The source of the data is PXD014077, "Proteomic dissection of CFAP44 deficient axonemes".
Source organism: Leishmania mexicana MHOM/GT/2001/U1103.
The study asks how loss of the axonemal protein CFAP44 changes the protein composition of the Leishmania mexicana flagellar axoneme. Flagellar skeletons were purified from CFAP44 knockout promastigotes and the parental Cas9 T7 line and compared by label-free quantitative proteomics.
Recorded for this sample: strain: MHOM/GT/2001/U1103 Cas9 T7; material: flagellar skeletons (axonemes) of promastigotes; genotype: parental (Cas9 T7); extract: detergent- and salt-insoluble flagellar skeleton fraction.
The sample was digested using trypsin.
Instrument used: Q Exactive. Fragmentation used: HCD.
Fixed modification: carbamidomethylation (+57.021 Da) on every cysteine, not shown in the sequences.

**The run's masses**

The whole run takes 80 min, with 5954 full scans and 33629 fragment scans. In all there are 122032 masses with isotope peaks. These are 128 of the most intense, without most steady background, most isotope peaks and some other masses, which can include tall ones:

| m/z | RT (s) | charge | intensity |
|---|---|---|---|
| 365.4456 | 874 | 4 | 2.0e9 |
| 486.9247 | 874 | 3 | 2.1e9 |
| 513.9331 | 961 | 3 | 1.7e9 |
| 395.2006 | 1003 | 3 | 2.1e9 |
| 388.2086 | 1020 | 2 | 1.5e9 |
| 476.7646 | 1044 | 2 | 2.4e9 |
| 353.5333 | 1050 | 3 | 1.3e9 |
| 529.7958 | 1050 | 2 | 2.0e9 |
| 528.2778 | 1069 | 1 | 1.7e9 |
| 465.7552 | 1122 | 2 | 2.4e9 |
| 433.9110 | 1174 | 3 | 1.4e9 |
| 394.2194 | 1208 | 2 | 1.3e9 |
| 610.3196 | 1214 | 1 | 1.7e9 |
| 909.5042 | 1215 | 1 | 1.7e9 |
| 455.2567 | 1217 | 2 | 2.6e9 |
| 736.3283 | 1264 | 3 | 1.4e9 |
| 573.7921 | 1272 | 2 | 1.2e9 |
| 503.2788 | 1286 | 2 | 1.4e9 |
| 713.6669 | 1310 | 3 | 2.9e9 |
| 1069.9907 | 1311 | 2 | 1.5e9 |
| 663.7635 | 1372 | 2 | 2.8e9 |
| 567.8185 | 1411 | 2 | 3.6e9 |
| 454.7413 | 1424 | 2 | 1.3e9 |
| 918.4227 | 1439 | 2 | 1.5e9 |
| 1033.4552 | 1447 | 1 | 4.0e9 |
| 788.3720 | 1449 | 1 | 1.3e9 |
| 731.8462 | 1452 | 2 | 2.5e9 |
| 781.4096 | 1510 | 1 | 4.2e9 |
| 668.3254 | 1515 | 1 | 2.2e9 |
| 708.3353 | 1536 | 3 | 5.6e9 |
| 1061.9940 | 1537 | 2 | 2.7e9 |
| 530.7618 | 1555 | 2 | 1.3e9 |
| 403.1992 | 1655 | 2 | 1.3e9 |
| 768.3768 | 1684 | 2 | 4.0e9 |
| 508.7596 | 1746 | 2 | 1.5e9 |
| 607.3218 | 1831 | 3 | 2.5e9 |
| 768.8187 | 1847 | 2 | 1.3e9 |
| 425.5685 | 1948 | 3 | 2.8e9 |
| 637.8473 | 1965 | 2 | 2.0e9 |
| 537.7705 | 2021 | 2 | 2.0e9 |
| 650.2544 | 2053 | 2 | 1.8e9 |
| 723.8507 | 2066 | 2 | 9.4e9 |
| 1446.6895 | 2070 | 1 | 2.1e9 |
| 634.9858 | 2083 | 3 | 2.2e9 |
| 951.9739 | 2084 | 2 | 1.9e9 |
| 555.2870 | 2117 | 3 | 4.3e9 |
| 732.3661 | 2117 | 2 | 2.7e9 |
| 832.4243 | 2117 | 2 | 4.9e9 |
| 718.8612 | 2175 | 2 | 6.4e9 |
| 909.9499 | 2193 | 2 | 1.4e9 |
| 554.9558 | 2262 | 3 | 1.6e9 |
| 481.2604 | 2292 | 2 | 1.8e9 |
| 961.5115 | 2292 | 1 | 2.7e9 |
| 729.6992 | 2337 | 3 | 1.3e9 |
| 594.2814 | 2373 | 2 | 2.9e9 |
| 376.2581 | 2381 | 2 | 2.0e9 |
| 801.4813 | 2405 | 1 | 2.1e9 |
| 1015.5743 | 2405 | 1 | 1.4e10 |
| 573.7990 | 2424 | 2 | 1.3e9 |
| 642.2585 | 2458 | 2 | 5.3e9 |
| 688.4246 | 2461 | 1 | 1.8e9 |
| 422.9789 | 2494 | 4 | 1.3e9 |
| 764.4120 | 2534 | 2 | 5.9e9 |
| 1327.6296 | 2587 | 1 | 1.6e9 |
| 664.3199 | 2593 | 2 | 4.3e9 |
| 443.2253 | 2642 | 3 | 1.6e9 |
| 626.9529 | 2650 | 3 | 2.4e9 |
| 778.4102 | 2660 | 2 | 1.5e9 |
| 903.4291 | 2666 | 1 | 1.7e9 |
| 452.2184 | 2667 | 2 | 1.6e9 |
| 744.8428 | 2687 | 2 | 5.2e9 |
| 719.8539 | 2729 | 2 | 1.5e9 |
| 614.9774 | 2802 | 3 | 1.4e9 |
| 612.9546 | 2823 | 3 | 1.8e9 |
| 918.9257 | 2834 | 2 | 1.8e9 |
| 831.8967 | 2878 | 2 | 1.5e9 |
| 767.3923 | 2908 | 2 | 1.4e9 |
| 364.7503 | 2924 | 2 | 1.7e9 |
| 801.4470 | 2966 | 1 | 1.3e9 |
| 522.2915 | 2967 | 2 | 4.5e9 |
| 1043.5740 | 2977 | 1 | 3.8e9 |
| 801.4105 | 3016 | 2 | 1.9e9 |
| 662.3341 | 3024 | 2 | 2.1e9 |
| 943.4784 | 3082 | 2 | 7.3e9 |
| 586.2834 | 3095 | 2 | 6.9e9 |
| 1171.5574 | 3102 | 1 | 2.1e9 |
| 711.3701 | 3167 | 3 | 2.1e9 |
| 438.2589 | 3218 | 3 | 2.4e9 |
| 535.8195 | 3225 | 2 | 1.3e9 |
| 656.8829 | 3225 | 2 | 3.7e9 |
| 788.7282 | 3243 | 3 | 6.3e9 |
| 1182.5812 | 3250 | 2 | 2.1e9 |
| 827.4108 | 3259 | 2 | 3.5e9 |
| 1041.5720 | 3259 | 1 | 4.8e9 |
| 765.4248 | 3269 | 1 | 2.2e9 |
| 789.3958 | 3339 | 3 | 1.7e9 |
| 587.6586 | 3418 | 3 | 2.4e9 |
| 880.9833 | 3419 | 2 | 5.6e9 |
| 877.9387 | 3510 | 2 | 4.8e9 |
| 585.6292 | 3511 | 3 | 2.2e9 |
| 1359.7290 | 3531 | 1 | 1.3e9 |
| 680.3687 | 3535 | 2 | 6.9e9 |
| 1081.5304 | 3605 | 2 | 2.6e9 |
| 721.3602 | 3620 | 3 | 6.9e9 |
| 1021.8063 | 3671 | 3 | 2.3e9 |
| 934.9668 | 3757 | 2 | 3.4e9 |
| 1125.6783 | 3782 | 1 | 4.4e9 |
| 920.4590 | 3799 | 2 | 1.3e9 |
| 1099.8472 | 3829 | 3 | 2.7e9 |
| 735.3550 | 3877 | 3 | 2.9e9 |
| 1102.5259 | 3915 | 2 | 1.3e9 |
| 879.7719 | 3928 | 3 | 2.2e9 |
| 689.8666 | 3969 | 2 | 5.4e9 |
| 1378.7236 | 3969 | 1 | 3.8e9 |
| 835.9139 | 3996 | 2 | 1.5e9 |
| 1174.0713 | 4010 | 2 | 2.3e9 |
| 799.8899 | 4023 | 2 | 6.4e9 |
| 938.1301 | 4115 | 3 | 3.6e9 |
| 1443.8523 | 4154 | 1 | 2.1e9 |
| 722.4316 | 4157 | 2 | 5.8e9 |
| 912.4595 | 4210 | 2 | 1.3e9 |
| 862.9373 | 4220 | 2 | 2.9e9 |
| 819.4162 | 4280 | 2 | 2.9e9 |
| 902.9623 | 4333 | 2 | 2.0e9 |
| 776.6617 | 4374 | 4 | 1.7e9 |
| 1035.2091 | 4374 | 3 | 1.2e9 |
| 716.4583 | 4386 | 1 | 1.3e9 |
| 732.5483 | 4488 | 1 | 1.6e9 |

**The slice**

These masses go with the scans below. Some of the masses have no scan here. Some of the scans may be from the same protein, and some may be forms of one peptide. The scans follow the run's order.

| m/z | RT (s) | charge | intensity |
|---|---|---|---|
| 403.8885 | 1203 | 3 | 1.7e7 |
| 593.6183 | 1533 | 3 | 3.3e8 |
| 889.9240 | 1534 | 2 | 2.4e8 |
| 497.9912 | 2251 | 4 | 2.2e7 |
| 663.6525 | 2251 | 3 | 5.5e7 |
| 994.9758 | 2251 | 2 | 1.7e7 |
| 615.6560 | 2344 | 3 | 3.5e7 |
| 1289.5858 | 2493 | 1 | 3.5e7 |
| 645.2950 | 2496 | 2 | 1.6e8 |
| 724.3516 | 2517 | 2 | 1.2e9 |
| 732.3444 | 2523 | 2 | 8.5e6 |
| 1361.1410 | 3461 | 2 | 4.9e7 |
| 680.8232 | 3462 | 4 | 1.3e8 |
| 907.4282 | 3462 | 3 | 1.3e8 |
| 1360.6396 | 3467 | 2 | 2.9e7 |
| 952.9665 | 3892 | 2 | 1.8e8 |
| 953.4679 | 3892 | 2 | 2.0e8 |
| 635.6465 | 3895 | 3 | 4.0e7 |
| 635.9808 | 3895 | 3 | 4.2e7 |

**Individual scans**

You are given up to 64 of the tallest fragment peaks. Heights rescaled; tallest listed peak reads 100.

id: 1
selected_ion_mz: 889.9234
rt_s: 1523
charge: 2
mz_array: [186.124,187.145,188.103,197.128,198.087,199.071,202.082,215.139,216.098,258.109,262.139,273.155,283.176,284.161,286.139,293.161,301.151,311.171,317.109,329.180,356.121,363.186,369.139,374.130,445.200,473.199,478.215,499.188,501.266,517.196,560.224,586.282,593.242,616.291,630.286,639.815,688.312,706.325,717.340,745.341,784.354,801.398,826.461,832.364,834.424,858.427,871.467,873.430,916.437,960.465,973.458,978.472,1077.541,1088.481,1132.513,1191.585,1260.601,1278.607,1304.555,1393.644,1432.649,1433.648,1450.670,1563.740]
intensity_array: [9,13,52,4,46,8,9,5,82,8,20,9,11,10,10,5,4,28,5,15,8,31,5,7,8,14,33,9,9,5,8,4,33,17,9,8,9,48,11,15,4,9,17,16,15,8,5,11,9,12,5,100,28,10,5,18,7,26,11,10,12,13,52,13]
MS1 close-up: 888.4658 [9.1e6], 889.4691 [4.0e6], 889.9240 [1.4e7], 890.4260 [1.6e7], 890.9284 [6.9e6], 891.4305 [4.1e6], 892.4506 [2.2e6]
Assignment: NTLGDSNVSGKLDDTDK
Confidence: very strong, 99%
Lower-ranked matches: none close
From: Heat shock 70 kDa protein (LMXM_28_2770, E9B099)
Assignments:
GK internal 186.124
TL-CO internal 187.145
a2 188.103
TL-H2O internal 197.128
b2-H2O 198.087
b2-NH3 199.071
SN internal 202.082
TL internal 215.139
b2 216.098
y2 262.139
SGK internal 273.155
LGD internal 286.139
SNV internal 301.151
b3-H2O 311.171
DSN internal 317.109
b3 329.180
y3 363.186
GDSN internal 374.130
y4 478.215
y5 593.242
y12++ 639.815
y6-H2O 688.312
y6 706.325
b8-NH3 784.354
y7 834.424
y8-H2O 873.430
y9-H2O 960.465
y9 978.472
y10 1077.541
y11 1191.585
y12-H2O 1260.601
y12 1278.607
y13 1393.644
y14-H2O 1432.649
y14-NH3 1433.648
y14 1450.670
y15 1563.740

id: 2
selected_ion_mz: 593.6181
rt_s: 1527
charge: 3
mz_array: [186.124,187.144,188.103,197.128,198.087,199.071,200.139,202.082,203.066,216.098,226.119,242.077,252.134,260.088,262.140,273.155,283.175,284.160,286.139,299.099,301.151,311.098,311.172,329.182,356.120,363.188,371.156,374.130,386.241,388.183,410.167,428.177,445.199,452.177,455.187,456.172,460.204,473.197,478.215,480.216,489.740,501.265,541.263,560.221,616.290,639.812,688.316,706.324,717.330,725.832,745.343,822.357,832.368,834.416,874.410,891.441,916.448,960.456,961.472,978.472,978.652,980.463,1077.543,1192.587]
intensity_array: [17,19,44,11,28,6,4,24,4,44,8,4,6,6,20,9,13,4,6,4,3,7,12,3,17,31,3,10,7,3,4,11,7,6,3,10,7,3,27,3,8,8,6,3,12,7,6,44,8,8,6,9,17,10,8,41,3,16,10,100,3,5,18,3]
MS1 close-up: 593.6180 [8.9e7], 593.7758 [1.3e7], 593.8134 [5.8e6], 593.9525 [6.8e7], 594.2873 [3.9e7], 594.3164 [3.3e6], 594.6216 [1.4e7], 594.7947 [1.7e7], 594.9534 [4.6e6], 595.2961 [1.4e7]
Same neutral mass as scan 1, in a different charge state and at about the same time. Shared peaks include that scan's y2, y3, y4, y6, y7, y9, y10 and y12++.
Assignment: NTLGDSNVSGKLDDTDK
Confidence: very strong, 99%
Lower-ranked matches: none close
From: Heat shock 70 kDa protein (LMXM_28_2770, E9B099)
Assignments:
GK internal 186.124
a2 188.103
b2-H2O 198.087
b2-NH3 199.071
SN internal 202.082
DS internal 203.066
b2 216.098
GDS-H2O internal 242.077
GDS internal 260.088
y2 262.140
SGK internal 273.155
LGD internal 286.139
SNV internal 301.151
b3-H2O 311.172
b3 329.182
y3 363.188
GDSN internal 374.130
SGKL internal 386.241
SNVS internal 388.183
y4-H2O 460.204
y4 478.215
y9++ 489.740
y12++ 639.812
y6-H2O 688.316
y6 706.324
y14-NH3++ 717.330
y14++ 725.832
y7 834.416
y8-NH3 874.410
y8 891.441
y9-H2O 960.456
y9 978.472
y10 1077.543

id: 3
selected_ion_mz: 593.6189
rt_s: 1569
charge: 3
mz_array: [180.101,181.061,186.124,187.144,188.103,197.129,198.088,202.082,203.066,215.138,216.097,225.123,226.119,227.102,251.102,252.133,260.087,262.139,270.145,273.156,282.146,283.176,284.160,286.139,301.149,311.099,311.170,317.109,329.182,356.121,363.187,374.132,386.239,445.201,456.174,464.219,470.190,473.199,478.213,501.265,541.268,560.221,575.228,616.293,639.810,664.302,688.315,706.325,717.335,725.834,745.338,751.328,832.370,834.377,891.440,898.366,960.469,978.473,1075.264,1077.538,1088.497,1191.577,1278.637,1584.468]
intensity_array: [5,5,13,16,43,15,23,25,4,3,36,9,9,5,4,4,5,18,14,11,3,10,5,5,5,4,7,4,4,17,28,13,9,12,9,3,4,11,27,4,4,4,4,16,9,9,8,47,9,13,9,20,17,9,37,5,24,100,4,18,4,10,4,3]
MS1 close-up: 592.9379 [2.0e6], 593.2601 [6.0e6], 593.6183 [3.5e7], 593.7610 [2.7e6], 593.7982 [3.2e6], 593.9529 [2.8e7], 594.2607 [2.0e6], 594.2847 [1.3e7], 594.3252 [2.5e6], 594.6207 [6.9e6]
Same precursor as scan 2. The peaks in common include that scan's y3, y4, y6, y8, y9, y10, y12++ and y14++.
Assignment: NTLGDSNVSGKLDDTDK
Confidence: very strong, 99%
Lower-ranked matches: none close
From: Heat shock 70 kDa protein (LMXM_28_2770, E9B099)
Assignments:
GK internal 186.124
TL-CO internal 187.144
a2 188.103
TL-H2O internal 197.129
b2-H2O 198.088
SN internal 202.082
DS internal 203.066
TL internal 215.138
b2 216.097
GDS internal 260.087
y2 262.139
SGK internal 273.156
LGD internal 286.139
SNV internal 301.149
b3-H2O 311.170
DSN internal 317.109
b3 329.182
y3 363.187
GDSN internal 374.132
SGKL internal 386.239
y4 478.213
y5-H2O 575.228
y12++ 639.810
y6-H2O 688.315
y6 706.325
y14++ 725.834
y8 891.440
y9-H2O 960.469
y9 978.473
y10 1077.538
y11 1191.577

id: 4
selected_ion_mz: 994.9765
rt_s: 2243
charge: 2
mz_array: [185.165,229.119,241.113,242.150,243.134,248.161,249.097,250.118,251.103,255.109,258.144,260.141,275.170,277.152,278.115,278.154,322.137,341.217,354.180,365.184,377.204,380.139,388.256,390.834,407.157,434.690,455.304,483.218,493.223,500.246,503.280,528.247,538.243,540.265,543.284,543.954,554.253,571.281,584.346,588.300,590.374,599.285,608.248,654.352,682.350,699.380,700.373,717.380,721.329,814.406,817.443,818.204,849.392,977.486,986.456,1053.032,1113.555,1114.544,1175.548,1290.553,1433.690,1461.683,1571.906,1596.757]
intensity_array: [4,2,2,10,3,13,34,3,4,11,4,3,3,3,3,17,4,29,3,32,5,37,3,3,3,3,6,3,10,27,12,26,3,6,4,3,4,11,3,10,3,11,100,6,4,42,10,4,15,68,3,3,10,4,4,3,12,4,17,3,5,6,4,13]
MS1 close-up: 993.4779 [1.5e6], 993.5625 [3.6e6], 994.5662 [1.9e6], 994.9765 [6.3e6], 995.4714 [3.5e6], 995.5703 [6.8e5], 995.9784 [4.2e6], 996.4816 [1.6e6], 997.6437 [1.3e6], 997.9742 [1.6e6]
Assignment: DRVEAKN[Deamidated]GLENYAYSMK
Confidence: very strong, 98%
Lower-ranked matches: none close
From: Heat shock 70 kDa protein (LMXM_28_2770, E9B099)
Assignments:
VE internal 229.119
LE internal 243.134
NY-CO internal 250.118
YS internal 251.103
b2-NH3 255.109
y2-H2O 260.141
NY internal 278.115
y2 278.154
AYS internal 322.137
b3-NH3 354.180
y3 365.184
ENY internal 407.157
b4-NH3 483.218
b4 500.246
y4 528.247
a5 543.284
b5-NH3 554.253
b5 571.281
y5 599.285
b6-NH3 682.350
b6 699.380
b7 814.406
p-NH3++ 986.456
b10 1113.555
y10 1175.548
y11 1290.553
b13 1461.683

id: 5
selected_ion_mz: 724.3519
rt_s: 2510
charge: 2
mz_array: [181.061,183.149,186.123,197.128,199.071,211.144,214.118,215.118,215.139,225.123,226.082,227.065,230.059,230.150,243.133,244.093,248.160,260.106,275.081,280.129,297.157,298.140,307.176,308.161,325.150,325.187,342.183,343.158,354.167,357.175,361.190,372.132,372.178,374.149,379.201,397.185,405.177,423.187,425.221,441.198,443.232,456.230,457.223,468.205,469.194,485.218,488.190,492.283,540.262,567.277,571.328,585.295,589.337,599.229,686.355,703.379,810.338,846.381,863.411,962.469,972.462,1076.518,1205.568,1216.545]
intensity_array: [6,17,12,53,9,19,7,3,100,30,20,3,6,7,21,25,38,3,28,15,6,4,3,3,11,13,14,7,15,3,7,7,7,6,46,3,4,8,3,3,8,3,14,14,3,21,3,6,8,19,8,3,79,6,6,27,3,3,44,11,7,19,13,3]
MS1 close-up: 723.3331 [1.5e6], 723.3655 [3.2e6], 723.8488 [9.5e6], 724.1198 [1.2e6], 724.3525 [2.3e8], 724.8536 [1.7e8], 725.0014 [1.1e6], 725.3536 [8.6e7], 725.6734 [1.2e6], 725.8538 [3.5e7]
Assignment: ELENVCNPIMTK
Confidence: very strong, 99%
Lower-ranked matches: none close
From: Heat shock 70 kDa protein (LMXM_28_2770, E9B099)
Assignments:
PI-CO internal 183.149
NV-CO internal 186.123
PI internal 211.144
NV internal 214.118
a2 215.139
b2-H2O 225.123
EN-H2O internal 226.082
y2-H2O 230.150
b2 243.133
EN internal 244.093
y2 248.160
VC internal 260.106
CN internal 275.081
ENV-H2O internal 325.150
NPI internal 325.187
PIM internal 342.183
ENV internal 343.158
b3-H2O 354.167
LEN internal 357.175
y3-H2O 361.190
CNP internal 372.132
b3 372.178
NVC internal 374.149
y3 379.201
PIMT internal 443.232
NPIM internal 456.230
b4-H2O 468.205
b4-NH3 469.194
CNPI internal 485.218
NVCN internal 488.190
y4 492.283
b5-H2O 567.277
y5-H2O 571.328
b5 585.295
y5 589.337
y6-NH3 686.355
y6 703.379
y7-NH3 846.381
y7 863.411
y8 962.469
y9 1076.518
y10 1205.568

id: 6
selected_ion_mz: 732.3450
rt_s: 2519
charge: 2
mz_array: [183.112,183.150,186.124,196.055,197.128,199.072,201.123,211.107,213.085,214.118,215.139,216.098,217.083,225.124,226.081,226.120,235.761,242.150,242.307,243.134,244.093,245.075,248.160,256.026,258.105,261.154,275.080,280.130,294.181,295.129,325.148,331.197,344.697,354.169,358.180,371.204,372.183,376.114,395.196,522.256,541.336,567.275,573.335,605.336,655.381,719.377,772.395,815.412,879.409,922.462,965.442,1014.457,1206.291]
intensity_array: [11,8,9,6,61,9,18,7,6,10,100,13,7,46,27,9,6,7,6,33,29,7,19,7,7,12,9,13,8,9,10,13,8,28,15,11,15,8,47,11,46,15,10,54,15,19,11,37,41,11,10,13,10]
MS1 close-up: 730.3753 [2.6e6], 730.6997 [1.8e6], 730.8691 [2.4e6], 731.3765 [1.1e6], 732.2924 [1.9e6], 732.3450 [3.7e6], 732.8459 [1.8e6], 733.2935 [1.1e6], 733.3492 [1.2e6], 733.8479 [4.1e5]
Against scan 5, this peptide measures about 15.99 Da heavier. Shared peaks include scan 5's b2, b3 and y2. Shifted by that mass: that scan's y3 to 395.196, y5 to 605.336, y6 to 719.377, y7 to 879.409.
Assignment: ELENVCNPIM[Oxidation]TK
Confidence: very strong, 99%
Lower-ranked matches: none close
From: Heat shock 70 kDa protein (LMXM_28_2770, E9B099)
Assignments:
NV-CO internal 186.124
NV internal 214.118
a2 215.139
EN-CO internal 216.098
b2-H2O 225.124
EN-H2O internal 226.081
b2 243.134
EN internal 244.093
y2 248.160
CN internal 275.080
y3-CH4SO 331.197
b3-H2O 354.169
PIM[Oxidation] internal 358.180
b3 372.183
y3 395.196
y5-CH4SO 541.336
b5-H2O 567.275
y5 605.336
y6-CH4SO 655.381
y6 719.377
y7-CH4SO 815.412
y7 879.409

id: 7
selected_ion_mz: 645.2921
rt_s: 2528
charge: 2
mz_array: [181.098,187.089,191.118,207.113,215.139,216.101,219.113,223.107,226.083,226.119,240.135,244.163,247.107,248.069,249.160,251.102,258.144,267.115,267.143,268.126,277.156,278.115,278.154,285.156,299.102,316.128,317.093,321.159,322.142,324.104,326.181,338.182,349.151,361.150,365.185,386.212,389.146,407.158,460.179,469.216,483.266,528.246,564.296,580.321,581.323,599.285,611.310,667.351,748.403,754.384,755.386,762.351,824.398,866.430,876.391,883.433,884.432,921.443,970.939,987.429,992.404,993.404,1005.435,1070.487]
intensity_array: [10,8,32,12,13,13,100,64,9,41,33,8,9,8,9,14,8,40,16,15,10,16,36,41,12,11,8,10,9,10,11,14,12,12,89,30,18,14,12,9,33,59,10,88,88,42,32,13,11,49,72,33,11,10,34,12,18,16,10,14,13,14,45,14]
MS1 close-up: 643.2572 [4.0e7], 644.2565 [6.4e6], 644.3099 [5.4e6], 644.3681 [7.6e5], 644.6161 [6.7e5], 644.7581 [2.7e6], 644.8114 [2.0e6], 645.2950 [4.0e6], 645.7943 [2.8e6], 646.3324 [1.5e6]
Against scan 4, this peptide measures about 699.37 Da lighter. Recurring here: scan 4's y2, y3 and y5.
Assignment: NGLENYAYSMK
Confidence: strong, 90%
Lower-ranked matches: none close
From: Heat shock 70 kDa protein (LMXM_28_2770, E9B099)
Assignments:
b3-H2O 267.143
b3-NH3 268.126
y2 278.154
b3 285.156
AYS internal 322.142
NYA internal 349.151
y3 365.185
ENY-H2O internal 389.146
ENY internal 407.158
b5 528.246
y5 599.285
y7 876.391
y8-H2O 987.429
y8 1005.435
Apparently also in the isolation window: AFWESSPPPGGR (2+, m/z 644.31): b2 219.113, y4 386.212, y5 483.266, y6 580.321, y7 667.351, y8 754.384, y9 883.433

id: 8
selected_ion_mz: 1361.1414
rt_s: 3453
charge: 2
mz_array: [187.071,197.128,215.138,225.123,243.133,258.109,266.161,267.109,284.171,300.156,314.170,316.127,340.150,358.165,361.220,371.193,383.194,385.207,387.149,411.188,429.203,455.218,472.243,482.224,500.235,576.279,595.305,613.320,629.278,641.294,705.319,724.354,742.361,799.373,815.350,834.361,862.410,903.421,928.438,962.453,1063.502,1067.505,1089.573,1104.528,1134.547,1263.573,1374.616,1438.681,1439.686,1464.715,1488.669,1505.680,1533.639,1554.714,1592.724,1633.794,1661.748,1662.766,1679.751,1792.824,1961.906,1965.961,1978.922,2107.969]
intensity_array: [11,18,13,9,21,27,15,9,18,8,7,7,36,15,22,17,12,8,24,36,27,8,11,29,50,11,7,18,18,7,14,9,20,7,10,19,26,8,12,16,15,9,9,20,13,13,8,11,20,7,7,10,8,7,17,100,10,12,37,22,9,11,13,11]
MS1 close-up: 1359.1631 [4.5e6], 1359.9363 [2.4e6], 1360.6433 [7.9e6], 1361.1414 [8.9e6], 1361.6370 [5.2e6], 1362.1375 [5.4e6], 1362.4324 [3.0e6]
Assignment: EIDAALEWLSSNQEATKEEYEHK with an M+1 precursor
Confidence: very strong, 99%
Lower-ranked matches: none close
From: Heat shock 70 kDa protein (LMXM_28_2770, E9B099)
Assignments:
DA internal 187.071
a2 215.138
b2-H2O 225.123
b2 243.133
QE internal 258.109
y2-H2O 266.161
EH internal 267.109
y2 284.171
IDA internal 300.156
ALE internal 314.170
EW internal 316.127
b3-H2O 340.150
b3 358.165
IDAA internal 371.193
AALE internal 385.207
b4-H2O 411.188
b4 429.203
a5 472.243
b5-H2O 482.224
b5 500.235
y4 576.279
b6-H2O 595.305
b6 613.320
y5 705.319
b7-H2O 724.354
b7 742.361
y6 834.361
b8 928.438
y7 962.453
y8 1063.502
y9 1134.547
y10 1263.573
y11-NH3 1374.616
b13-H2O 1439.686
y12-NH3 1488.669
y12 1505.680
y13 1592.724
y14-H2O 1661.748
y14 1679.751
y15 1792.824
y16-NH3 1961.906
y16 1978.922
y17 2107.969

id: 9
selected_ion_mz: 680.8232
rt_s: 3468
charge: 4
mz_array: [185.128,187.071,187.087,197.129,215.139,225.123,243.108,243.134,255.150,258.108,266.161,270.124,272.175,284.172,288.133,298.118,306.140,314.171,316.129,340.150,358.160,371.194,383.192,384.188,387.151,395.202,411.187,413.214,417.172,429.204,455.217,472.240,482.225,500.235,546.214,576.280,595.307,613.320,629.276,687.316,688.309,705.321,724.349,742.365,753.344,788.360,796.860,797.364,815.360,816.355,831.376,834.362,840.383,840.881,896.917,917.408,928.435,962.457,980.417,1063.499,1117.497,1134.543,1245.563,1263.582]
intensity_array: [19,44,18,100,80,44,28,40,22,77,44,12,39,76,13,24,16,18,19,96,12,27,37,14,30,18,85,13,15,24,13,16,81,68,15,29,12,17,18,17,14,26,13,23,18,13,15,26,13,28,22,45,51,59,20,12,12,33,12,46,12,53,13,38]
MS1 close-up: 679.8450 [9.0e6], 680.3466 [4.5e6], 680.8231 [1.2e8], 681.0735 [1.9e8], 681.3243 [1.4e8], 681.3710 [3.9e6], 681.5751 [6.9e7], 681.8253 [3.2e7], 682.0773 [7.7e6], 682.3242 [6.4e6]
Assignment: EIDAALEWLSSNQEATKEEYEHK
Confidence: very strong, 99%
Lower-ranked matches: none close
From: Heat shock 70 kDa protein (LMXM_28_2770, E9B099)
Assignments:
AL internal 185.128
DA internal 187.071
a2 215.139
b2-H2O 225.123
NQ internal 243.108
b2 243.134
QE internal 258.108
y2-H2O 266.161
y2 284.172
EW-CO internal 288.133
EW-H2O internal 298.118
ALE internal 314.171
EW internal 316.129
b3-H2O 340.150
b3 358.160
IDAA internal 371.194
y3-H2O 395.202
b4-H2O 411.187
y3 413.214
SSNQ internal 417.172
b4 429.204
a5 472.240
b5-H2O 482.225
b5 500.235
y4 576.280
b6-H2O 595.307
b6 613.320
y5-H2O 687.316
y5 705.321
b7-H2O 724.349
b7 742.365
y12++ 753.344
y13-NH3++ 788.360
y13++ 796.860
y13++ iso1 797.364
y6-H2O 816.355
y14-H2O++ 831.376
y6 834.362
y14++ 840.383
y14++ iso1 840.881
y15++ 896.917
b8 928.435
y7 962.457
y8 1063.499
y9 1134.543
y10-H2O 1245.563
y10 1263.582

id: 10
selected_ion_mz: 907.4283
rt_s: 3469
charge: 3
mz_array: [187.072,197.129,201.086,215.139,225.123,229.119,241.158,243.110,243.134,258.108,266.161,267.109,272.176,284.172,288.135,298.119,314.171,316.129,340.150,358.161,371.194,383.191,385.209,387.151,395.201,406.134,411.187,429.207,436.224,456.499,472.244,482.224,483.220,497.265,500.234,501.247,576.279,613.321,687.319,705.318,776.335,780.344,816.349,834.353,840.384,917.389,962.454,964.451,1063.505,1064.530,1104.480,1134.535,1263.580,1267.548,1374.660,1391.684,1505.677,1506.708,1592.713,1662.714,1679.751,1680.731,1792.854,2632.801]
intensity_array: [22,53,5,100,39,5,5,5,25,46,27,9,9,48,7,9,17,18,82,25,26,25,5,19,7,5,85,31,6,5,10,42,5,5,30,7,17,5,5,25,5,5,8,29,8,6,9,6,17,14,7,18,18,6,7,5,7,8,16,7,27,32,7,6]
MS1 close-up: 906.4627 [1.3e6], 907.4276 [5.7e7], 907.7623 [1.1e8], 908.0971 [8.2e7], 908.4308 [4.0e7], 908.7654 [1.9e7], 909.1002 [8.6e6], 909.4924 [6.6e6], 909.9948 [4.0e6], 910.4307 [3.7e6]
Same neutral mass as scan 9, at another charge and at about the same time. The peaks in common include that scan's y4, y5, y6, y7, y8, y9, y10 and y14++.
Assignment: EIDAALEWLSSNQEATKEEYEHK
Confidence: very strong, 99%
Lower-ranked matches: none close
From: Heat shock 70 kDa protein (LMXM_28_2770, E9B099)
Assignments:
DA internal 187.072
EA internal 201.086
a2 215.139
b2-H2O 225.123
ID internal 229.119
NQ internal 243.110
b2 243.134
QE internal 258.108
y2-H2O 266.161
EH internal 267.109
y2 284.172
EW-CO internal 288.135
EW-H2O internal 298.119
ALE internal 314.171
EW internal 316.129
b3-H2O 340.150
b3 358.161
IDAA internal 371.194
AALE internal 385.209
y3-H2O 395.201
b4-H2O 411.187
b5-H2O 482.224
b5 500.234
y4 576.279
b6 613.321
y5-H2O 687.319
y5 705.318
y6-H2O 816.349
y6 834.353
y14++ 840.384
y7 962.454
y8 1063.505
y9 1134.535
y10 1263.580
y12 1505.677
y13 1592.713
y14-NH3 1662.714
y14 1679.751
y15 1792.854

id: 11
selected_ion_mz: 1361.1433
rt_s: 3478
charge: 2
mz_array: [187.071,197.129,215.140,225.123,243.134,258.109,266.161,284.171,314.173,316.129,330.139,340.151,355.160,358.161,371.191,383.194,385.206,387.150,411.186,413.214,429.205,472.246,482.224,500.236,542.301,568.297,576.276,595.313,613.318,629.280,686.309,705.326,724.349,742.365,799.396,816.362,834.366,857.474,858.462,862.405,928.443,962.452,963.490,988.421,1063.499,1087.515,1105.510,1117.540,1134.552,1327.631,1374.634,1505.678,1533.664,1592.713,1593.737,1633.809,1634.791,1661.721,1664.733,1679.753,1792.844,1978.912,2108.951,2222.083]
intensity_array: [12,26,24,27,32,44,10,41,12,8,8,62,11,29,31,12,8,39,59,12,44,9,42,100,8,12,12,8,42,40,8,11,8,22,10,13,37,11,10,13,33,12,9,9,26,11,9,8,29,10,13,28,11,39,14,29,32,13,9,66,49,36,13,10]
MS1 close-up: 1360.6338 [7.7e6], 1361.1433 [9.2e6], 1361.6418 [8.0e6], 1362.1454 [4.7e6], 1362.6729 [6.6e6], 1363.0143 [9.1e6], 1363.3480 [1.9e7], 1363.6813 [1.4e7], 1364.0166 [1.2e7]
Assignment: EIDAALEWLSSNQEATKEEYEHK with an M+1 precursor
Confidence: very strong, 99%
Lower-ranked matches: none close
From: Heat shock 70 kDa protein (LMXM_28_2770, E9B099)
Assignments:
DA internal 187.071
a2 215.140
b2-H2O 225.123
b2 243.134
QE internal 258.109
y2-H2O 266.161
y2 284.171
ALE internal 314.173
EW internal 316.129
SNQ internal 330.139
b3-H2O 340.151
b3 358.161
IDAA internal 371.191
AALE internal 385.206
b4-H2O 411.186
y3 413.214
b4 429.205
b5-H2O 482.224
b5 500.236
LEWL internal 542.301
y4 576.276
b6-H2O 595.313
b6 613.318
y5 705.326
b7-H2O 724.349
b7 742.365
y6-H2O 816.362
y6 834.366
b8 928.443
y7 962.452
y8 1063.499
y9 1134.552
y11-NH3 1374.634
y12 1505.678
y13 1592.713
y14-H2O 1661.721
y14 1679.753
y15 1792.844
y16 1978.912

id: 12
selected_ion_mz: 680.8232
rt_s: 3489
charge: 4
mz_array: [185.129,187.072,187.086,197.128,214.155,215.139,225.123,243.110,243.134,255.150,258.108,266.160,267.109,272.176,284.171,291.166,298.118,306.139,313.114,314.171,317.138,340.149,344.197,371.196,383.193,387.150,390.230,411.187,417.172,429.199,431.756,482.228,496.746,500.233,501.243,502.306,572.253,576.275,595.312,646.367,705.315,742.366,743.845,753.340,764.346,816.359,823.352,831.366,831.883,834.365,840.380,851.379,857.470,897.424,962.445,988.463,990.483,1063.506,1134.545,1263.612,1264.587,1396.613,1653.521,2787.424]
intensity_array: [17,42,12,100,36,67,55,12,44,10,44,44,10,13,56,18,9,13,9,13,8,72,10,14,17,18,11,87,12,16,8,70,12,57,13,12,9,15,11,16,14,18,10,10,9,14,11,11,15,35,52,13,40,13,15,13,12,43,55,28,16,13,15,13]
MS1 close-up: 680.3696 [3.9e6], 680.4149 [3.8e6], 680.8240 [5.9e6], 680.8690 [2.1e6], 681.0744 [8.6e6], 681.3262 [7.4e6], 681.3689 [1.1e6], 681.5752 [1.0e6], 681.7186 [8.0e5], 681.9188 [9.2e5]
Same precursor as scan 9 and at about the same time. Recurring here: scan 9's y4, y5, y6, y7, y8, y9, y12++ and y14++.
Assignment: EIDAALEWLSSNQEATKEEYEHK
Confidence: very strong, 99%
Lower-ranked matches: none close
From: Heat shock 70 kDa protein (LMXM_28_2770, E9B099)
Assignments:
AL internal 185.129
DA internal 187.072
a2 215.139
b2-H2O 225.123
NQ internal 243.110
b2 243.134
QE internal 258.108
y2-H2O 266.160
EH internal 267.109
y2 284.171
ALE internal 314.171
b3-H2O 340.149
IDAA internal 371.196
b4-H2O 411.187
SSNQ internal 417.172
b4 429.199
b5-H2O 482.228
b5 500.233
y4 576.275
b6-H2O 595.312
y5 705.315
b7 742.366
y12++ 753.340
y6-H2O 816.359
y14-H2O++ 831.366
y6 834.365
y14++ 840.380
y7 962.445
y8 1063.506
y9 1134.545

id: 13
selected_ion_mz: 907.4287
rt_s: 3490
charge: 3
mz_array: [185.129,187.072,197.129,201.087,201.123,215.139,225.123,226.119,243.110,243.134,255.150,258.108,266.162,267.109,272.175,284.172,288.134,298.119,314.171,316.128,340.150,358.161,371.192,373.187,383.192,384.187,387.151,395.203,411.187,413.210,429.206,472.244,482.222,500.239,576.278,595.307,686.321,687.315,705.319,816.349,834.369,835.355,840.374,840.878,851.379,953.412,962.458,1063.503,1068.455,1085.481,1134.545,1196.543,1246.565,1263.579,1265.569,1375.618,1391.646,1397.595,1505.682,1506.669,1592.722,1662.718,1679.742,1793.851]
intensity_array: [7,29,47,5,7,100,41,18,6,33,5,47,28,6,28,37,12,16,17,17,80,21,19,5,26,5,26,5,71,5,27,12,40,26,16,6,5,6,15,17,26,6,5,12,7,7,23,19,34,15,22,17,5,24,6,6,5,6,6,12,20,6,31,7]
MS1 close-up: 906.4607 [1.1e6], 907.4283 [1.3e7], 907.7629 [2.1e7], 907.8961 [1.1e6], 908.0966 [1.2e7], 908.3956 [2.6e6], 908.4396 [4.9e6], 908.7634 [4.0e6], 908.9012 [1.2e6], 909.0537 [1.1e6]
The same neutral mass as scan 9, at another charge and at about the same time. Recurring here: that scan's y4, y5, y6, y7, y8, y9, y10 and y14++.
Assignment: EIDAALEWLSSNQEATKEEYEHK
Confidence: very strong, 99%
Lower-ranked matches: none close
From: Heat shock 70 kDa protein (LMXM_28_2770, E9B099)
Assignments:
AL internal 185.129
DA internal 187.072
EA internal 201.087
LS internal 201.123
a2 215.139
b2-H2O 225.123
NQ internal 243.110
b2 243.134
QE internal 258.108
y2-H2O 266.162
EH internal 267.109
y2 284.172
EW-CO internal 288.134
EW-H2O internal 298.119
ALE internal 314.171
EW internal 316.128
b3-H2O 340.150
b3 358.161
IDAA internal 371.192
y3-H2O 395.203
b4-H2O 411.187
y3 413.210
b5-H2O 482.222
b5 500.239
y4 576.278
b6-H2O 595.307
y5-H2O 687.315
y5 705.319
y6-H2O 816.349
y6 834.369
y14++ 840.374
y7 962.458
y8 1063.503
y9 1134.545
y10-NH3 1246.565
y10 1263.579
y11 1391.646
y12 1505.682
y13 1592.722
y14-NH3 1662.718
y14 1679.742

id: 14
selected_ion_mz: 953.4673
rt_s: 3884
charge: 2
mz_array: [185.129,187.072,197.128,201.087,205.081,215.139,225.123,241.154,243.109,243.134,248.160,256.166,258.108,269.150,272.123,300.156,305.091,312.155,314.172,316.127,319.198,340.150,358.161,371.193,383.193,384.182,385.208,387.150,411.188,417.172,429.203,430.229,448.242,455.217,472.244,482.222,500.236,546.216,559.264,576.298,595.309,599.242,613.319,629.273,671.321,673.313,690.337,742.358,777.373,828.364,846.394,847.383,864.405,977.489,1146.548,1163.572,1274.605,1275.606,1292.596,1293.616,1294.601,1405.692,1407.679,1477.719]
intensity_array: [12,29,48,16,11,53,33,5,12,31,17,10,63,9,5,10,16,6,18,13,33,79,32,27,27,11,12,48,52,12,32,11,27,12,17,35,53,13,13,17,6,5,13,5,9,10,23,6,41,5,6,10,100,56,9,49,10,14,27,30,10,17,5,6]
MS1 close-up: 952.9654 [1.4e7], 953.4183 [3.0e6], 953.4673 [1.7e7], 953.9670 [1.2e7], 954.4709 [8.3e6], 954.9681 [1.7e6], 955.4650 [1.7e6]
Assignment: EIDAALEWLSSNQEATK with an M+1 precursor
Confidence: very strong, 99%
Lower-ranked matches: none close
From: Heat shock 70 kDa protein (LMXM_28_2770, E9B099)
Assignments:
AL internal 185.129
DA internal 187.072
EA internal 201.087
a2 215.139
b2-H2O 225.123
NQ internal 243.109
b2 243.134
y2 248.160
AAL internal 256.166
QE internal 258.108
IDA internal 300.156
ALE internal 314.172
EW internal 316.127
y3 319.198
b3-H2O 340.150
b3 358.161
IDAA internal 371.193
AALE internal 385.208
b4-H2O 411.188
SSNQ internal 417.172
b4 429.203
y4-H2O 430.229
y4 448.242
b5-H2O 482.222
b5 500.236
y5-NH3 559.264
y5 576.298
b6-H2O 595.309
b6 613.319
y6-NH3 673.313
y6 690.337
b7 742.358
y7 777.373
y8-H2O 846.394
y8-NH3 847.383
y8 864.405
y9 977.489
y10-NH3 1146.548
y10 1163.572
y11-H2O 1274.605
y11-H2O iso1 1275.606
y11 1292.596
y12 1405.692

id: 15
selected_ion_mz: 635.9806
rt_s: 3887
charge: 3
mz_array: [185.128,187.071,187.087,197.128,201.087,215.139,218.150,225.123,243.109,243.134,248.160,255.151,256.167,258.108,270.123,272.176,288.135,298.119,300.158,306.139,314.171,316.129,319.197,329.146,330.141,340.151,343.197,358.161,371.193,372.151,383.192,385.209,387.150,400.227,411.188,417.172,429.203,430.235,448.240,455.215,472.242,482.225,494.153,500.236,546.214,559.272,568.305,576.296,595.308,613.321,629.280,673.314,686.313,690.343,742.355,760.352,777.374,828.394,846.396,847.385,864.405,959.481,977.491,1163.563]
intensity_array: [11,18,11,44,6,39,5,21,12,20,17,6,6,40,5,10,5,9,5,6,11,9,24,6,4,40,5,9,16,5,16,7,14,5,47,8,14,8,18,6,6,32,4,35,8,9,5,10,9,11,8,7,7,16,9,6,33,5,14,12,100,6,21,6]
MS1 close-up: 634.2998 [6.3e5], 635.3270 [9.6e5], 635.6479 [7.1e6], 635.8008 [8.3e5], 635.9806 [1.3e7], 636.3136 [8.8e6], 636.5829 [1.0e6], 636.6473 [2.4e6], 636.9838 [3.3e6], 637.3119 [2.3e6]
Assignment: EIDAALEWLSSNQEATK with an M+1 precursor
Confidence: very strong, 99%
Lower-ranked matches: none close
From: Heat shock 70 kDa protein (LMXM_28_2770, E9B099)
Assignments:
AL internal 185.128
DA internal 187.071
EA internal 201.087
a2 215.139
b2-H2O 225.123
NQ internal 243.109
b2 243.134
y2 248.160
AAL internal 256.167
QE internal 258.108
EW-CO internal 288.135
EW-H2O internal 298.119
IDA internal 300.158
ALE internal 314.171
EW internal 316.129
y3 319.197
QEA internal 329.146
SNQ internal 330.141
b3-H2O 340.151
b3 358.161
IDAA internal 371.193
NQE internal 372.151
AALE internal 385.209
b4-H2O 411.188
SSNQ internal 417.172
y4 448.240
a5 472.242
b5-H2O 482.225
b5 500.236
y5-NH3 559.272
y5 576.296
b6-H2O 595.308
b6 613.321
y6-NH3 673.314
y6 690.343
b7 742.355
y7-NH3 760.352
y7 777.374
y8-H2O 846.396
y8-NH3 847.385
y8 864.405
y9-H2O 959.481
y9 977.491
y10 1163.563

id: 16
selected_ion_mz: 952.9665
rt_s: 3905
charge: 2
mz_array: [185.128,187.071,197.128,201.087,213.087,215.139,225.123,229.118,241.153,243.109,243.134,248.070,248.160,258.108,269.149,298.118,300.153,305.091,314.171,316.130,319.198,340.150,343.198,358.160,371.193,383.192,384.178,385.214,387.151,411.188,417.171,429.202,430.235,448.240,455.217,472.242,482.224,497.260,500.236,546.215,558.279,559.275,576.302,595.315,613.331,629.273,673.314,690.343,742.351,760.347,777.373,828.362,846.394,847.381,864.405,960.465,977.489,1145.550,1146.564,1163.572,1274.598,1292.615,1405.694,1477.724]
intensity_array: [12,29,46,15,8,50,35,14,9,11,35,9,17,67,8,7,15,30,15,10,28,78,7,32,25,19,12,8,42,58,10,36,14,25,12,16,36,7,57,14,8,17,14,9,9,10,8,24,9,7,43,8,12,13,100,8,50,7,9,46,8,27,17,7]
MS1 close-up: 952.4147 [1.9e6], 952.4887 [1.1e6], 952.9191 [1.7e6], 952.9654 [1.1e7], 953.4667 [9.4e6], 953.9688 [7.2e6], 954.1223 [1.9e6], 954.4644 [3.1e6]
Against scan 10, this peptide measures about 815.34 Da lighter. Recurring here: that scan's b2, b3 and b5. Moved by the same mass: scan 10's y8 to 248.160 (y2 here), y9 to 319.198 (y3 here), y10 to 448.240 (y4 here), y12 to 690.343 (y6 here), y13 to 777.373 (y7 here).
Assignment: EIDAALEWLSSNQEATK
Confidence: very strong, 99%
Lower-ranked matches: none close
From: Heat shock 70 kDa protein (LMXM_28_2770, E9B099)
Assignments:
AL internal 185.128
DA internal 187.071
EA internal 201.087
a2 215.139
b2-H2O 225.123
ID internal 229.118
NQ internal 243.109
b2 243.134
y2 248.160
QE internal 258.108
EW-H2O internal 298.118
IDA internal 300.153
ALE internal 314.171
EW internal 316.130
y3 319.198
b3-H2O 340.150
b3 358.160
IDAA internal 371.193
b4-H2O 411.188
SSNQ internal 417.171
b4 429.202
y4 448.240
a5 472.242
b5-H2O 482.224
b5 500.236
y5-NH3 559.275
y5 576.302
b6-H2O 595.315
y6-NH3 673.314
y6 690.343
y7-NH3 760.347
y7 777.373
y8-H2O 846.394
y8-NH3 847.381
y8 864.405
y9-NH3 960.465
y9 977.489
y10-H2O 1145.550
y10 1163.572
y11-H2O 1274.598
y11 1292.615
y12 1405.694

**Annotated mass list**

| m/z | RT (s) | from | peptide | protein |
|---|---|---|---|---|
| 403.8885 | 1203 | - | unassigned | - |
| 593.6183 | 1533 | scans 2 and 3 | NTLGDSNVSGKLDDTDK | Heat shock 70 kDa protein (E9B099) |
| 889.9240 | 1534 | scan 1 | NTLGDSNVSGKLDDTDK | Heat shock 70 kDa protein (E9B099) |
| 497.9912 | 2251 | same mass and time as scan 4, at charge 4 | DRVEAKN[Deamidated]GLENYAYSMK | Heat shock 70 kDa protein (E9B099) |
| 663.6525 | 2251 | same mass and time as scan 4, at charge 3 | DRVEAKN[Deamidated]GLENYAYSMK | Heat shock 70 kDa protein (E9B099) |
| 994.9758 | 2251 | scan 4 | DRVEAKN[Deamidated]GLENYAYSMK | Heat shock 70 kDa protein (E9B099) |
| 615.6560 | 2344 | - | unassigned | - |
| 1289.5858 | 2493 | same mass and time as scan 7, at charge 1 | NGLENYAYSMK | Heat shock 70 kDa protein (E9B099) |
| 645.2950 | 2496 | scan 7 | NGLENYAYSMK | Heat shock 70 kDa protein (E9B099) |
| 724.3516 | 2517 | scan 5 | ELENVCNPIMTK | Heat shock 70 kDa protein (E9B099) |
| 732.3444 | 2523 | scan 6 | ELENVCNPIM[Oxidation]TK | Heat shock 70 kDa protein (E9B099) |
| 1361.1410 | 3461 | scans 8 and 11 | EIDAALEWLSSNQEATKEEYEHK with an M+1 precursor | Heat shock 70 kDa protein (E9B099) |
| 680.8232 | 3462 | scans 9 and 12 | EIDAALEWLSSNQEATKEEYEHK | Heat shock 70 kDa protein (E9B099) |
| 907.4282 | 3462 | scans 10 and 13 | EIDAALEWLSSNQEATKEEYEHK | Heat shock 70 kDa protein (E9B099) |
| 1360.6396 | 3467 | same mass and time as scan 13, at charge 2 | EIDAALEWLSSNQEATKEEYEHK | Heat shock 70 kDa protein (E9B099) |
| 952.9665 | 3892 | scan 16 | EIDAALEWLSSNQEATK | Heat shock 70 kDa protein (E9B099) |
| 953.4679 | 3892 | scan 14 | EIDAALEWLSSNQEATK with an M+1 precursor | Heat shock 70 kDa protein (E9B099) |
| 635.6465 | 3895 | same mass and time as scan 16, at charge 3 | EIDAALEWLSSNQEATK | Heat shock 70 kDa protein (E9B099) |
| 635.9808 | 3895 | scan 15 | EIDAALEWLSSNQEATK with an M+1 precursor | Heat shock 70 kDa protein (E9B099) |

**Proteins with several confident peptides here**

- Scans 1, 2, 3, 4, 5, 6, 7, 8, 9, 10, 11, 12, 13, 14, 15 and 16: 6 peptides of Heat shock 70 kDa protein (LMXM_28_2770, E9B099). These scans cover residues 537-570, 576-598 and 601-612 of its 654 residues.